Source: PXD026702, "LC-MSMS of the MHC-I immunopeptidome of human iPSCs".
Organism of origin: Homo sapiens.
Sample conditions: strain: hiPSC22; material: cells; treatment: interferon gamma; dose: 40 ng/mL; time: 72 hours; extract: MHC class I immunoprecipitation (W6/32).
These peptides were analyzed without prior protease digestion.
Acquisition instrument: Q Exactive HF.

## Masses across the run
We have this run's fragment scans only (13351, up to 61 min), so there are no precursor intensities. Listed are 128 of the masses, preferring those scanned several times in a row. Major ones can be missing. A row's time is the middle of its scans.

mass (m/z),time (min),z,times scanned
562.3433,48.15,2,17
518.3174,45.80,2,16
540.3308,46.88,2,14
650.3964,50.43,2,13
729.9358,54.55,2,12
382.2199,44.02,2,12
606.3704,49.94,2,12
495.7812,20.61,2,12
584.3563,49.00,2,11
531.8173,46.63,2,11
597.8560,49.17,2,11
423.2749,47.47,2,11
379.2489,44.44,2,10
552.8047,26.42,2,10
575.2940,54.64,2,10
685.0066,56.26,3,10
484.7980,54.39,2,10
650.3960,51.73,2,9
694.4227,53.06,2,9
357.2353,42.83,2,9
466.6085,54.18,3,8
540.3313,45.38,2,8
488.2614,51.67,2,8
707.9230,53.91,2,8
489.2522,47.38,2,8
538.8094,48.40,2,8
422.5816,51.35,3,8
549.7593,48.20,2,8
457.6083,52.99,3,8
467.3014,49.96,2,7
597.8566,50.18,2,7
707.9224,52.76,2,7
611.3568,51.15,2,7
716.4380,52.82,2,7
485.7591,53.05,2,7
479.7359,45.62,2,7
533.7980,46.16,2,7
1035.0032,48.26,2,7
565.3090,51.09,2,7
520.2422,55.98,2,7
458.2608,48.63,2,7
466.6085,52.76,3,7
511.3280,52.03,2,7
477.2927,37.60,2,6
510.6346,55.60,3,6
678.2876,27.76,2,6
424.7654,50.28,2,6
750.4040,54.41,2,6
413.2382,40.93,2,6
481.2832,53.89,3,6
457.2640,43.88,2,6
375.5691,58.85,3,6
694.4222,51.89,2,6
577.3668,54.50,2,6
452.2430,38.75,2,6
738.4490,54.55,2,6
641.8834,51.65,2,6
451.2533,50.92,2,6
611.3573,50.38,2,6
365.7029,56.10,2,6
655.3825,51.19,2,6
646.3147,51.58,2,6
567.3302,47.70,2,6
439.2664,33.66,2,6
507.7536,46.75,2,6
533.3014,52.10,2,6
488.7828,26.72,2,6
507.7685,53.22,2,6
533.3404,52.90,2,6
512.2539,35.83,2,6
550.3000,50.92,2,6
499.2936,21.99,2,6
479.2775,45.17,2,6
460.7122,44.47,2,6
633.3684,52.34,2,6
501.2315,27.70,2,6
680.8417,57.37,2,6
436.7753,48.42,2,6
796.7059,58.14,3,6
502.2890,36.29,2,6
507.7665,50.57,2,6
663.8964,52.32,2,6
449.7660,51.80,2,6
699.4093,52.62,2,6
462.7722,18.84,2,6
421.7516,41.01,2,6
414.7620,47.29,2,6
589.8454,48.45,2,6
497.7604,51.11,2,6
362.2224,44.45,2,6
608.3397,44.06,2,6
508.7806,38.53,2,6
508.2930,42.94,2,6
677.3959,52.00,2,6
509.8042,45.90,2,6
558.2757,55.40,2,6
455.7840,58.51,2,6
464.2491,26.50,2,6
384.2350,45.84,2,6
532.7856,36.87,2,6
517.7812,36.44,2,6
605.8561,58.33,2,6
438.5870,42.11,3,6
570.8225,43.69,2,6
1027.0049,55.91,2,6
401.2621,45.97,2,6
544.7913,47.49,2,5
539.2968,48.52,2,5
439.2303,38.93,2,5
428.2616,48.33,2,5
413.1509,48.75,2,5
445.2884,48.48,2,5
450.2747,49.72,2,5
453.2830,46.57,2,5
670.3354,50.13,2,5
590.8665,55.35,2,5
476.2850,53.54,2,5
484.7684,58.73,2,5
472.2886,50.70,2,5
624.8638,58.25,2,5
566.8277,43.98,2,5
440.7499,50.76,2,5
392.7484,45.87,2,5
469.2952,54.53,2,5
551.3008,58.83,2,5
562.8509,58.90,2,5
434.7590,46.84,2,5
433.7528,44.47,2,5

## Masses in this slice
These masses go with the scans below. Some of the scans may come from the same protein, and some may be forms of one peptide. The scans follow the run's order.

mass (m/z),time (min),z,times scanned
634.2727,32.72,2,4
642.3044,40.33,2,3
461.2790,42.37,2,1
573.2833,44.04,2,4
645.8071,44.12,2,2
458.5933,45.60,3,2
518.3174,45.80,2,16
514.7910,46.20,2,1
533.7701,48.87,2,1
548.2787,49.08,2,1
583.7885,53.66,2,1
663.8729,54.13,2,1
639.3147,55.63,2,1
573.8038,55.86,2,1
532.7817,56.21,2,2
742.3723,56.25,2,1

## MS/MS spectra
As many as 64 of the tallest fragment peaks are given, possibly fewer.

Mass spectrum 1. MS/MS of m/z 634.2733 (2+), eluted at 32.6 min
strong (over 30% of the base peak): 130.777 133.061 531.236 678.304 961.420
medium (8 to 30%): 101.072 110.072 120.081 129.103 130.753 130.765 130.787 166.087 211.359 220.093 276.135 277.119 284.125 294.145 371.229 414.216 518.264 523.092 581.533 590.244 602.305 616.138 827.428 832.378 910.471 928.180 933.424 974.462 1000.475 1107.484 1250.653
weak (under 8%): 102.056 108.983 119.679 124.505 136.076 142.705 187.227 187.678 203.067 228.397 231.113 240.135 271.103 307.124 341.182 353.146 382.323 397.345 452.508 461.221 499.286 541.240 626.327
Ranking:
* RQMDFPGESSN (confidence 0.99)
Protein: Zinc finger protein 638 (ZNF638, Q14966)
Matched peaks:
imm Q: 101.072
imm E: 102.056
imm F: 120.081
y1: 133.061
y2-NH3: 203.067
y2: 220.093
int PGE: 284.125
y3: 307.124
b4: 531.236
y6: 590.244
b5: 678.304
b7: 832.378
a8: 933.424
b8: 961.420

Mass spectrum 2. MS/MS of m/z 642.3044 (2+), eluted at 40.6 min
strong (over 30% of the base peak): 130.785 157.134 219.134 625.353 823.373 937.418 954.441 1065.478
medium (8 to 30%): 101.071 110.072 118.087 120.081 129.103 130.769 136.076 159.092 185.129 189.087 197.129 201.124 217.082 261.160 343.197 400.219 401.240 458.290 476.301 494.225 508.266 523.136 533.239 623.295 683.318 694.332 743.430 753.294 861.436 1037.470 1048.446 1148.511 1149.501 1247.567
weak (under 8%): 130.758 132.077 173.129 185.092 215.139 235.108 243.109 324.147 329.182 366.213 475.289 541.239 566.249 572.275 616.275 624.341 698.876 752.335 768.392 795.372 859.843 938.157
Ranking:
* ALWHDAENQTV (confidence 0.99)
Protein: Nuclear pore complex protein Nup160 (NUP160, Q12769)
Matched peaks:
imm Q: 101.071
imm H: 110.072
y1: 118.087
a2: 157.134
imm W: 159.092
b2: 185.129
y2-H2O: 201.124
y2: 219.134
int NQ: 243.109
int WH: 324.147
y3-H2O: 329.182
b4: 508.266
b9^2: 533.239
y9-H2O^2: 541.239
b5: 623.295
b6: 694.332
b7: 823.373
b8: 937.418
b9-NH3: 1048.446
b9: 1065.478
b10-H2O: 1148.511
b10-NH3: 1149.501

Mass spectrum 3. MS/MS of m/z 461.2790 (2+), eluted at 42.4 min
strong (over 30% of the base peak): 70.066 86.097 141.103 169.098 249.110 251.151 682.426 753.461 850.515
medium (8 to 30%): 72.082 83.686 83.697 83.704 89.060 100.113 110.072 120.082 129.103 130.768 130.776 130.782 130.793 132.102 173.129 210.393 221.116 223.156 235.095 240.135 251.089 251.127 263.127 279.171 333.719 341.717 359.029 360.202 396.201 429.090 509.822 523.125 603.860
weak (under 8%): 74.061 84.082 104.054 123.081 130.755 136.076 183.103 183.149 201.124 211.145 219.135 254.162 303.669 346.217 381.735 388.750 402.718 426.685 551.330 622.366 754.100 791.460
Ranking:
* APASPLRPL (confidence 0.60)
* APAPRPSLL (confidence 0.10)
Another sequence also explains some of the peaks.
Matched peaks (top candidate):
imm P: 70.066
imm L/I: 86.097
y1: 132.102
a2: 141.103
b2: 169.098
y2-H2O: 211.145
b3: 240.135
y6^2: 341.717
int PASPLR: 622.366
y6: 682.426
y7: 753.461
y8: 850.515

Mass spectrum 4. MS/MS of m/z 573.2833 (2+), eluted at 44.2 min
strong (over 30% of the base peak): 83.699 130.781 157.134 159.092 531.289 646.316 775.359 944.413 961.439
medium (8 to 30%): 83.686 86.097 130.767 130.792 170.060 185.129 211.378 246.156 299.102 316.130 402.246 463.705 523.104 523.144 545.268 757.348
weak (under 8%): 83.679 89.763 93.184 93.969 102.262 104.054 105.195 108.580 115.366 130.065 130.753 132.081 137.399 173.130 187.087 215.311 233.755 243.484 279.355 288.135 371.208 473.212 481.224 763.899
Ranking:
* ALWEDEGVRA (confidence 0.99)
Protein: Guanine nucleotide-binding protein G(s) subunit alpha isoforms short (GNAS, P63092)
Matched peaks:
imm L/I: 86.097
a2: 157.134
imm W: 159.092
b2: 185.129
y2: 246.156
int WE-CO: 288.135
int WE: 316.130
b3: 371.208
y4: 402.246
y8^2: 481.224
y5: 531.289
y6: 646.316
y7-H2O: 757.348
y7: 775.359
y8-NH3: 944.413
y8: 961.439

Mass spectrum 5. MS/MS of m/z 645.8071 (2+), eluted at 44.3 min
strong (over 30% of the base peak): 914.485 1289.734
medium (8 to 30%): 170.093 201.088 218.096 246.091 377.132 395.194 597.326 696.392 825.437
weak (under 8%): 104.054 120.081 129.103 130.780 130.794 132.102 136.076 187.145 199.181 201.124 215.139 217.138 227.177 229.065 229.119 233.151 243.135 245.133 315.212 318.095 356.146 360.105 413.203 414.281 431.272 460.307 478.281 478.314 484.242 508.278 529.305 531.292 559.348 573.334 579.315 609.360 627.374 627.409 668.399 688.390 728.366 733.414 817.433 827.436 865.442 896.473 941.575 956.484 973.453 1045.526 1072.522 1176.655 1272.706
Ranking:
* NMMPEEKLVEA (confidence 0.99)
Protein: Tudor-interacting repair regulator protein (NUDT16L1, Q9BRJ7)
Matched peaks:
imm M: 104.054
y2-H2O: 201.088
a2: 218.096
b2-NH3: 229.065
b2: 246.091
int PEE: 356.146
b3-NH3: 360.105
b3: 377.132
int PEEK: 484.242
y5: 559.348
int PEEKL: 597.326
y6: 688.390
int PEEKLV: 696.392
y7: 817.433
y8-H2O: 896.473
y8: 914.485
b8: 973.453
y9: 1045.526
b9: 1072.522

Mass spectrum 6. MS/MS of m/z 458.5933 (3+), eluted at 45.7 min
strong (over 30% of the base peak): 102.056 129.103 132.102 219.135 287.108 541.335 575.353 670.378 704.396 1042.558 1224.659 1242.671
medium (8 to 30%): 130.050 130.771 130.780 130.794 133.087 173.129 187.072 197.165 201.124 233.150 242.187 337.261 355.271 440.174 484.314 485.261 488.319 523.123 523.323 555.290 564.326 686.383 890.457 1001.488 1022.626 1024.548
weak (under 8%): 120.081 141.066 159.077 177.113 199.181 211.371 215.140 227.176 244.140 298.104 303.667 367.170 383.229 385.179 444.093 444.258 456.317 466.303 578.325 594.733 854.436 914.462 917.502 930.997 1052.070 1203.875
Ranking:
* KLLEGEESRISL (confidence 0.99)
Protein: Vimentin (VIM, P08670)
Matched peaks:
imm E: 102.056
y1: 132.102
int EG-CO: 159.077
int EG: 187.072
int LL-CO: 199.181
y2-H2O: 201.124
y2: 219.135
int LL: 227.176
b2: 242.187
int SR: 244.140
b3-H2O: 337.261
b3: 355.271
int SRIS: 444.258
a4: 456.317
b4-H2O: 466.303
b4: 484.314
y4: 488.319
b5-H2O: 523.323
b5: 541.335
y5: 575.353
b10^2: 578.325
b6: 670.378
y6-H2O: 686.383
y6: 704.396
y8: 890.457
y9-H2O: 1001.488
b9-H2O: 1024.548
b9: 1042.558
b11-H2O: 1224.659
b11: 1242.671

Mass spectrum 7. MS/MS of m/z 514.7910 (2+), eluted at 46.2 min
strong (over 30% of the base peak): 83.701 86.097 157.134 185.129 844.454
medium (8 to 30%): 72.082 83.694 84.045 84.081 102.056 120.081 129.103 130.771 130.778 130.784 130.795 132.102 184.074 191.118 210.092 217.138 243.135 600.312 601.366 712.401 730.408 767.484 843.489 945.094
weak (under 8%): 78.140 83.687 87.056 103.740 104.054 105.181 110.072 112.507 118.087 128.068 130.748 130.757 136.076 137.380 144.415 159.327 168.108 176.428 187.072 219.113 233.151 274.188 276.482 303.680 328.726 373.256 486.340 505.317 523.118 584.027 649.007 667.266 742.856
Ranking:
* ALNEDIVRV (confidence 0.99)
Protein: Kinesin-like protein KIF7 (KIF7, Q2M1P5)
Matched peaks:
imm V: 72.082
imm E-H2O: 84.045
imm L/I: 86.097
imm N: 87.056
imm E: 102.056
y1: 118.087
a2: 157.134
b2: 185.129
y2: 274.188
y3: 373.256
y4: 486.340
y5: 601.366
y6-H2O: 712.401
y6: 730.408
y7: 844.454

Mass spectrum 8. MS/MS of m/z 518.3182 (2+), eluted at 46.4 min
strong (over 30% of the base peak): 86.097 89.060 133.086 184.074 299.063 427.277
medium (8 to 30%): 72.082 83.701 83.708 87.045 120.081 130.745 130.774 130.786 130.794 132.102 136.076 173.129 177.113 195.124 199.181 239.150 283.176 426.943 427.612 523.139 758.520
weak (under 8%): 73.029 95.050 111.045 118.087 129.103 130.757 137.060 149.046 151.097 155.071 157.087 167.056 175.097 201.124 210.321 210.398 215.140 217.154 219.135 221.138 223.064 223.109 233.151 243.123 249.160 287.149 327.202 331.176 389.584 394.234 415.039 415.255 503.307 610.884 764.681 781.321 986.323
Ranking: no peptide assigned

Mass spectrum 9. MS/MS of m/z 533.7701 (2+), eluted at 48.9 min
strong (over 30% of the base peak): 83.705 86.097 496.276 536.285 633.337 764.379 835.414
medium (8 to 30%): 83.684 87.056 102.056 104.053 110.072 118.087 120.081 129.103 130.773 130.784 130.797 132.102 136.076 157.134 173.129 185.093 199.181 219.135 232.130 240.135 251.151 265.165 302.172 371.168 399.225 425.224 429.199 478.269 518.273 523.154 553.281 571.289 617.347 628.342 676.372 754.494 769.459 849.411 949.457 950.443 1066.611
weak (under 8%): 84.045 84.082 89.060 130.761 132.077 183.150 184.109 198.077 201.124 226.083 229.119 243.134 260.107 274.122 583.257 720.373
Ranking:
* HLLGDPMANV (confidence 0.99)
Protein: Protein YIF1A (YIF1A, O95070)
Matched peaks:
imm L/I: 86.097
imm N: 87.056
imm M: 104.053
imm H: 110.072
y1: 118.087
y2: 232.130
b2: 251.151
int LLGD: 399.225
b5-H2O: 518.273
b5: 536.285
b6: 633.337
b7: 764.379
b8: 835.414
b9: 949.457

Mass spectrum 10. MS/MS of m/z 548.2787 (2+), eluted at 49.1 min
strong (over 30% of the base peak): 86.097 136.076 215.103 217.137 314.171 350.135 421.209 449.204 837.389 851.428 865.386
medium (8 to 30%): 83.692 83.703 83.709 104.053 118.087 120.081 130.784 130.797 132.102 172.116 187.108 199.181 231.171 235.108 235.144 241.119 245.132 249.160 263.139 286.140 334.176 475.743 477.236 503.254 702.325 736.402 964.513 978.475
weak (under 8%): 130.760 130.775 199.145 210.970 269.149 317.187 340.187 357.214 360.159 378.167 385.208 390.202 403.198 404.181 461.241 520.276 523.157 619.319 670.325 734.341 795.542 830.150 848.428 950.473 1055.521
Ranking:
* MLDDRAYLV (confidence 0.99)
Protein: Nucleoporin NUP188 (NUP188, Q5SRE5)
Matched peaks:
imm L/I: 86.097
imm M: 104.053
y1: 118.087
imm Y: 136.076
a2: 217.137
y2: 231.171
b2: 245.132
b3: 360.159
b6: 702.325
y6: 736.402
a7: 837.389
y7: 851.428
b7: 865.386
a8: 950.473
y8: 964.513
b8: 978.475

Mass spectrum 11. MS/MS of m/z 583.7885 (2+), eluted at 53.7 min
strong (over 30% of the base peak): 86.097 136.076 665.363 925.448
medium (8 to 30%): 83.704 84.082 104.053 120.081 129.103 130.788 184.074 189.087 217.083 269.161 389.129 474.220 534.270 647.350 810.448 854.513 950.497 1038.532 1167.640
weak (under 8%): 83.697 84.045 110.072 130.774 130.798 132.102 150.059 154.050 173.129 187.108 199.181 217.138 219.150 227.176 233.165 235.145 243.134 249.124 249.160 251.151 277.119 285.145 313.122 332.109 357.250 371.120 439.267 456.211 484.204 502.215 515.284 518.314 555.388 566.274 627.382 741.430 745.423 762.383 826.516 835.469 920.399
Ranking:
* SEDGLPEGIHL (confidence 0.99)
Protein: Zinc finger protein 217 (ZNF217, O75362)
Matched peaks:
imm E-H2O: 84.045
imm L/I: 86.097
imm H: 110.072
y1: 132.102
a2: 189.087
b2: 217.083
y2-H2O: 251.151
y2: 269.161
b3: 332.109
b4-H2O: 371.120
b4: 389.129
y4: 439.267
a5: 474.220
b5-H2O: 484.204
b5: 502.215
int PEGIH: 534.270
y6-H2O: 647.350
y6: 665.363
y8: 835.469
y9: 950.497

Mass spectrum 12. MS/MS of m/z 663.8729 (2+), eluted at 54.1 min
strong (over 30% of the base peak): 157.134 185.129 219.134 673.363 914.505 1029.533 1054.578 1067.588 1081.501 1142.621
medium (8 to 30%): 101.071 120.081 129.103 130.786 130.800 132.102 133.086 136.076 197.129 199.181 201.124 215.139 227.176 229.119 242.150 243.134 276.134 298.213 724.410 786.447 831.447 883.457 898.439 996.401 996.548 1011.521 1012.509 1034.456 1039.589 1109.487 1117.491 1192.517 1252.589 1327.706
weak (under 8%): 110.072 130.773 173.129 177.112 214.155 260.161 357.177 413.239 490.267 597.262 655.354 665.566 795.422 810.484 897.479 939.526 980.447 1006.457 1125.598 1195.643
Ranking:
* ALLDQIREGAQL (confidence 0.99)
Protein: Actin nucleation-promoting factor WASL (WASL, O00401)
Matched peaks:
imm Q: 101.071
y1: 132.102
a2: 157.134
b2: 185.129
int LL-CO: 199.181
int LD-CO: 201.124
int LL: 227.176
int LD: 229.119
y2-H2O: 242.150
y2-NH3: 243.134
y2: 260.161
b3: 298.213
int LDQ: 357.177
b4: 413.239
b9-NH3^2: 490.267
p-NH3^2: 655.354
y6: 673.363
y7: 786.447
b7: 810.484
y8-NH3: 897.479
y8: 914.505
b8: 939.526
b9: 996.548
y9-H2O: 1011.521
y9-NH3: 1012.509
y9: 1029.533
a10: 1039.589
b10: 1067.588
y10-NH3: 1125.598
y10: 1142.621
b11: 1195.643

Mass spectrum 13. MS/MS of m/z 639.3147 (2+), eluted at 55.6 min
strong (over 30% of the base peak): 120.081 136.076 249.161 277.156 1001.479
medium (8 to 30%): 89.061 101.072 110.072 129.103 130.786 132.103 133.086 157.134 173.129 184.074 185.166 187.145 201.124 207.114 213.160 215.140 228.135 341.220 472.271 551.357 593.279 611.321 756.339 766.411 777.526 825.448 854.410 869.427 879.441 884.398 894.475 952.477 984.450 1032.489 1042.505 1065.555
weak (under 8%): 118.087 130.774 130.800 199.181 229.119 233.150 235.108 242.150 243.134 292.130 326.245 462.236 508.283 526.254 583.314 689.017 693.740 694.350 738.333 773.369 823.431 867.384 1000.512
Ranking:
* YLFGKEMYQV (confidence 0.99)
Protein: Actin-related protein 6 (ACTR6, Q9GZN1)
Matched peaks:
imm Q: 101.072
y1: 118.087
imm F: 120.081
imm Y: 136.076
y2-H2O: 228.135
y2-NH3: 229.119
a2: 249.161
b2: 277.156
int FGKE: 462.236
y7: 854.410
b7: 869.427
y8-NH3: 984.450
y8: 1001.479
b8: 1032.489

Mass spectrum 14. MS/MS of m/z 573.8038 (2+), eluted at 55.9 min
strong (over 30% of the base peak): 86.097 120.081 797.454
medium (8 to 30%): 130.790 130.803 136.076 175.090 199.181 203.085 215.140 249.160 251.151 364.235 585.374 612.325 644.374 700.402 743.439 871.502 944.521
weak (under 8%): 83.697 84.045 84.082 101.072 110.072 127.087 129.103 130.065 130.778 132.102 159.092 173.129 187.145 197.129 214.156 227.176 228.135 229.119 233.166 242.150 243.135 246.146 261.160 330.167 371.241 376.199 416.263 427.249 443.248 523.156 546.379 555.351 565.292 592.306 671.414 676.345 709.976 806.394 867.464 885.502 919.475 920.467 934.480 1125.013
Ranking:
* AMFPDTIPRV (confidence 0.95)
Protein: Ephrin type-A receptor 6 (EPHA6, Q9UF33)
Matched peaks:
imm L/I: 86.097
imm F: 120.081
a2: 175.090
int TI-CO: 187.145
int TI-H2O: 197.129
b2: 203.085
int TI: 215.140
int DTI: 330.167
y3: 371.241
p-NH3^2: 565.292
y5: 585.374
y6: 700.402
y7: 797.454
y8: 944.521

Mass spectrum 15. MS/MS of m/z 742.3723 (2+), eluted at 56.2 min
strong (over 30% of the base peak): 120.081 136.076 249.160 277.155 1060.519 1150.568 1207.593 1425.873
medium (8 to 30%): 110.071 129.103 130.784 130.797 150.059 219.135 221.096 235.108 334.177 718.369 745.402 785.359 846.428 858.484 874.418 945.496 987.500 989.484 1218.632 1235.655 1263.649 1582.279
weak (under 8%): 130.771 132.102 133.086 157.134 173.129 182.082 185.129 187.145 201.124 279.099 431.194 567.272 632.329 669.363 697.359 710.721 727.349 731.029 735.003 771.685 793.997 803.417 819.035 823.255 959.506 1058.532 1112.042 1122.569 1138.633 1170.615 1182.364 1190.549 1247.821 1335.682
Ranking:
* YLFDVQRNNIAM (confidence 0.99)
Protein: ATP synthase peripheral stalk subunit b, mitochondrial (ATP5PB, P24539)
Matched peaks:
imm F: 120.081
imm Y: 136.076
y1: 150.059
int IA-CO: 157.134
int IA: 185.129
y2: 221.096
a2: 249.160
b2: 277.155
y3: 334.177
y4-NH3: 431.194
b9-NH3^2: 567.272
b10^2: 632.329
y6: 718.369
y7: 846.428
y8: 945.496
y9: 1060.519
a9: 1122.569
b9: 1150.568
y10: 1207.593
a10: 1235.655
b10: 1263.649

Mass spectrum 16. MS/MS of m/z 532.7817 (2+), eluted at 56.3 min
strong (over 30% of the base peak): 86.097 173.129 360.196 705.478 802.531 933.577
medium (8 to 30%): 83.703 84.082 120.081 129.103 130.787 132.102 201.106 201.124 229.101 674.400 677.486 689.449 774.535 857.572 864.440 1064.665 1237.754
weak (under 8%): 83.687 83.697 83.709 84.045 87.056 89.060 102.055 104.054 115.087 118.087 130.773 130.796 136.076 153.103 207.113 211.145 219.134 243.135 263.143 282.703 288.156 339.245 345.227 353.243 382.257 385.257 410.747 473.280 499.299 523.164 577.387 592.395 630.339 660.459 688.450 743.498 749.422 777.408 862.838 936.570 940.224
Ranking:
* SLSFMNPRL (confidence 0.99)
Protein: AP-3 complex subunit mu-1 (AP3M1, Q9Y2T2)
Matched peaks:
imm L/I: 86.097
imm N: 87.056
imm M: 104.054
imm F: 120.081
y1: 132.102
a2: 173.129
b2: 201.124
b3: 288.156
y3: 385.257
y4: 499.299
y5: 630.339
y6: 777.408
y7: 864.440
Likely also present: KPRPIIPML, charge 2, m/z 532.84; its peaks: y2 263.143, y3 360.196, b3 382.257, y4 473.280, b5 592.395, b6 705.478, b7 802.531, b8 933.577, y8 936.570

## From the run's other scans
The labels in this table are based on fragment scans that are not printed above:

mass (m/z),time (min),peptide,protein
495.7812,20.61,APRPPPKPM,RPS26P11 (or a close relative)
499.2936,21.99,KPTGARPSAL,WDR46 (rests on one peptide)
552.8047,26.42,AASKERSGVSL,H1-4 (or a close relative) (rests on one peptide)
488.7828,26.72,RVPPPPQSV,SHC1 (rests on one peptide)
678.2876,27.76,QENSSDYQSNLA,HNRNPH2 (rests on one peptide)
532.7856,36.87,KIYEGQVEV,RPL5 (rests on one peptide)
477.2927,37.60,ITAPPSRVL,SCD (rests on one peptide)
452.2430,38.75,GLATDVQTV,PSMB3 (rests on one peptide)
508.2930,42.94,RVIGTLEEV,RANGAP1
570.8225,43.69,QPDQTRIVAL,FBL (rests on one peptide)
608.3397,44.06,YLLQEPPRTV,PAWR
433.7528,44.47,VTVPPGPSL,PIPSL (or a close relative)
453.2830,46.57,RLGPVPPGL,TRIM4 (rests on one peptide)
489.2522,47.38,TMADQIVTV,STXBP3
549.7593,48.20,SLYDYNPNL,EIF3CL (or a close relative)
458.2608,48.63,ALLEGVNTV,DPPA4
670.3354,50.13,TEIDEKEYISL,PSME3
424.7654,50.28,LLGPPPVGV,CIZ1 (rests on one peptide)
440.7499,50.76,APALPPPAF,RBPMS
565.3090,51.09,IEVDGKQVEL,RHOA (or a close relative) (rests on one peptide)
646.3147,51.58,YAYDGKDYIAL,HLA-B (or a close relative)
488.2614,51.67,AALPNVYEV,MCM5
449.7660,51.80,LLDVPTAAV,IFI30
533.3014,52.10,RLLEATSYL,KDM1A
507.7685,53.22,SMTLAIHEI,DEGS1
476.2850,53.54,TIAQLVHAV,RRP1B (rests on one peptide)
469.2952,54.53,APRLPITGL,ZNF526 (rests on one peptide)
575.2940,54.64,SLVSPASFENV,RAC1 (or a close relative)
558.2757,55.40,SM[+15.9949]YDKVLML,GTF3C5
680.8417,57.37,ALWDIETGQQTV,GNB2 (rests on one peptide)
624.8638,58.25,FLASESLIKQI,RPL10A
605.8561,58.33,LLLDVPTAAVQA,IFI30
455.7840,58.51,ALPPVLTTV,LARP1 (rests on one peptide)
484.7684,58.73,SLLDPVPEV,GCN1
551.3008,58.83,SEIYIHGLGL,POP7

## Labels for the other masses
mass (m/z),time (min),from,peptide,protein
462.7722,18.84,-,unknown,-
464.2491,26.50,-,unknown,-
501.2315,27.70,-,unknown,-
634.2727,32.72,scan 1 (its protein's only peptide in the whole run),RQMDFPGESSN,ZNF638 (rests on one peptide)
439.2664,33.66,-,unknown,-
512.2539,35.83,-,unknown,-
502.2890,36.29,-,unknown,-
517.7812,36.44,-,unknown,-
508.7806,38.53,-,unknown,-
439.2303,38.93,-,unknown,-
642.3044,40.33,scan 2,ALWHDAENQTV,NUP160
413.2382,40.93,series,"probably an ethoxylated polymer, in a series with steps of C2H4O",-
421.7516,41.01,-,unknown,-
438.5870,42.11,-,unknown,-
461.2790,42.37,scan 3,APASPLRPL (uncertain),-
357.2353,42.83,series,"probably an ethoxylated polymer, in a series with steps of C2H4O",-
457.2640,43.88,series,"probably an ethoxylated polymer, in a series with steps of C2H4O",-
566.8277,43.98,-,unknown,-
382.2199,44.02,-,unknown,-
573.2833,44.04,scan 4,ALWEDEGVRA,GNAS
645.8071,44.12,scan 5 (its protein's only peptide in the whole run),NMMPEEKLVEA,NUDT16L1 (rests on one peptide)
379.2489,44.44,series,"probably an ethoxylated polymer, in a series with steps of C2H4O",-
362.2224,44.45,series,"probably an ethoxylated polymer, in a series with steps of C2H4O",-
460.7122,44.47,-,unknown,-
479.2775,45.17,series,"probably an ethoxylated polymer, in a series with steps of C2H4O",-
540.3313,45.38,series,"probably an ethoxylated polymer, in a series with steps of C2H4O",-
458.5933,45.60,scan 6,KLLEGEESRISL,VIM
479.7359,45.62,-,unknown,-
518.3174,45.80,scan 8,"probably an ethoxylated polymer, in a series with steps of C2H4O",-
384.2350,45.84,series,"probably an ethoxylated polymer, in a series with steps of C2H4O",-
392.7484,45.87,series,"probably an ethoxylated polymer, in a series with steps of C2H4O",-
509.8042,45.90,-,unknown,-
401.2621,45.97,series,"probably an ethoxylated polymer, in a series with steps of C2H4O",-
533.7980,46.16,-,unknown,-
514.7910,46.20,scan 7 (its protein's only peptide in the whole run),ALNEDIVRV,KIF7 (rests on one peptide)
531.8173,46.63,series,"probably an ethoxylated polymer, in a series with steps of C2H4O",-
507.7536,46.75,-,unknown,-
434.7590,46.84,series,"probably an ethoxylated polymer, in a series with steps of C2H4O",-
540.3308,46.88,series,"probably an ethoxylated polymer, in a series with steps of C2H4O",-
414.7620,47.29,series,"probably an ethoxylated polymer, in a series with steps of C2H4O",-
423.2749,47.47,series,"probably an ethoxylated polymer, in a series with steps of C2H4O",-
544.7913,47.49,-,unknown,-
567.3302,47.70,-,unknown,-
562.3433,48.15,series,"probably an ethoxylated polymer, in a series with steps of C2H4O",-
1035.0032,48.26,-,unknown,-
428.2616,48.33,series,"probably an ethoxylated polymer, in a series with steps of C2H4O",-
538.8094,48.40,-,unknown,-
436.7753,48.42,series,"probably an ethoxylated polymer, in a series with steps of C2H4O",-
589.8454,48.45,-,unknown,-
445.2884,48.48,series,"probably an ethoxylated polymer, in a series with steps of C2H4O",-
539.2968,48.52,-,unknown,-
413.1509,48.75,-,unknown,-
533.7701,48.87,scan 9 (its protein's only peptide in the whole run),HLLGDPMANV,YIF1A (rests on one peptide)
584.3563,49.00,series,"probably an ethoxylated polymer, in a series with steps of C2H4O",-
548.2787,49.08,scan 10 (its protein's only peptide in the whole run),MLDDRAYLV,NUP188 (rests on one peptide)
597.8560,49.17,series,"probably an ethoxylated polymer, in a series with steps of C2H4O",-
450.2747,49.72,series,"probably an ethoxylated polymer, in a series with steps of C2H4O",-
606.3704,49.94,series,"probably an ethoxylated polymer, in a series with steps of C2H4O",-
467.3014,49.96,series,"probably an ethoxylated polymer, in a series with steps of C2H4O",-
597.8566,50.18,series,"probably an ethoxylated polymer, in a series with steps of C2H4O",-
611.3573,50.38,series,"probably an ethoxylated polymer, in a series with steps of C2H4O",-
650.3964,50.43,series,"probably an ethoxylated polymer, in a series with steps of C2H4O",-
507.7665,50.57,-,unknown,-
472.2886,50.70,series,"probably an ethoxylated polymer, in a series with steps of C2H4O",-
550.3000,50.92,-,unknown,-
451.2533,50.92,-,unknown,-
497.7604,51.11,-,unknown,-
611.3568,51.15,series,"probably an ethoxylated polymer, in a series with steps of C2H4O",-
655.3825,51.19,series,"probably an ethoxylated polymer, in a series with steps of C2H4O",-
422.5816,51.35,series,"probably an ethoxylated polymer, in a series with steps of C2H4O",-
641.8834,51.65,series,"probably an ethoxylated polymer, in a series with steps of C2H4O",-
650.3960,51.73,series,"probably an ethoxylated polymer, in a series with steps of C2H4O",-
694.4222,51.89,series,"probably an ethoxylated polymer, in a series with steps of C2H4O",-
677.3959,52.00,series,"probably an ethoxylated polymer, in a series with steps of C2H4O",-
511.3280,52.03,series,"probably an ethoxylated polymer, in a series with steps of C2H4O",-
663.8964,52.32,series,"probably an ethoxylated polymer, in a series with steps of C2H4O",-
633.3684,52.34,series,"probably an ethoxylated polymer, in a series with steps of C2H4O",-
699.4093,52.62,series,"probably an ethoxylated polymer, in a series with steps of C2H4O",-
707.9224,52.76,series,"probably an ethoxylated polymer, in a series with steps of C2H4O",-
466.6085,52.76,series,"probably an ethoxylated polymer, in a series with steps of C2H4O",-
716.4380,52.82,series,"probably an ethoxylated polymer, in a series with steps of C2H4O",-
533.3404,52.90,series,"probably an ethoxylated polymer, in a series with steps of C2H4O",-
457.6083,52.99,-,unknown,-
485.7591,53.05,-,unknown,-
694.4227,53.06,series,"probably an ethoxylated polymer, in a series with steps of C2H4O",-
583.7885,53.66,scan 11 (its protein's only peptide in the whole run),SEDGLPEGIHL,ZNF217 (rests on one peptide)
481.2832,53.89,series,"probably an ethoxylated polymer, in a series with steps of C2H4O",-
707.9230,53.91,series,"probably an ethoxylated polymer, in a series with steps of C2H4O",-
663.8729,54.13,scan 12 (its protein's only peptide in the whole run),ALLDQIREGAQL,WASL (rests on one peptide)
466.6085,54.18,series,"probably an ethoxylated polymer, in a series with steps of C2H4O",-
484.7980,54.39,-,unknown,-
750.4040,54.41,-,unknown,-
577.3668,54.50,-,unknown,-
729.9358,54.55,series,"probably an ethoxylated polymer, in a series with steps of C2H4O",-
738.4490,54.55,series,"probably an ethoxylated polymer, in a series with steps of C2H4O",-
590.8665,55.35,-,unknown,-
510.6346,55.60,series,"probably an ethoxylated polymer, in a series with steps of C2H4O",-
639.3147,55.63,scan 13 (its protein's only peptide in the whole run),YLFGKEMYQV,ACTR6 (rests on one peptide)
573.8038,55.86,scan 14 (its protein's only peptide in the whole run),AMFPDTIPRV,EPHA6 (rests on one peptide)
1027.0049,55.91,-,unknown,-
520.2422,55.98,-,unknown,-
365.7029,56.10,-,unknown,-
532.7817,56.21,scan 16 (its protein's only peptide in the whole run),SLSFMNPRL,AP3M1 (rests on one peptide)
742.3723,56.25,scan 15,YLFDVQRNNIAM,ATP5PB
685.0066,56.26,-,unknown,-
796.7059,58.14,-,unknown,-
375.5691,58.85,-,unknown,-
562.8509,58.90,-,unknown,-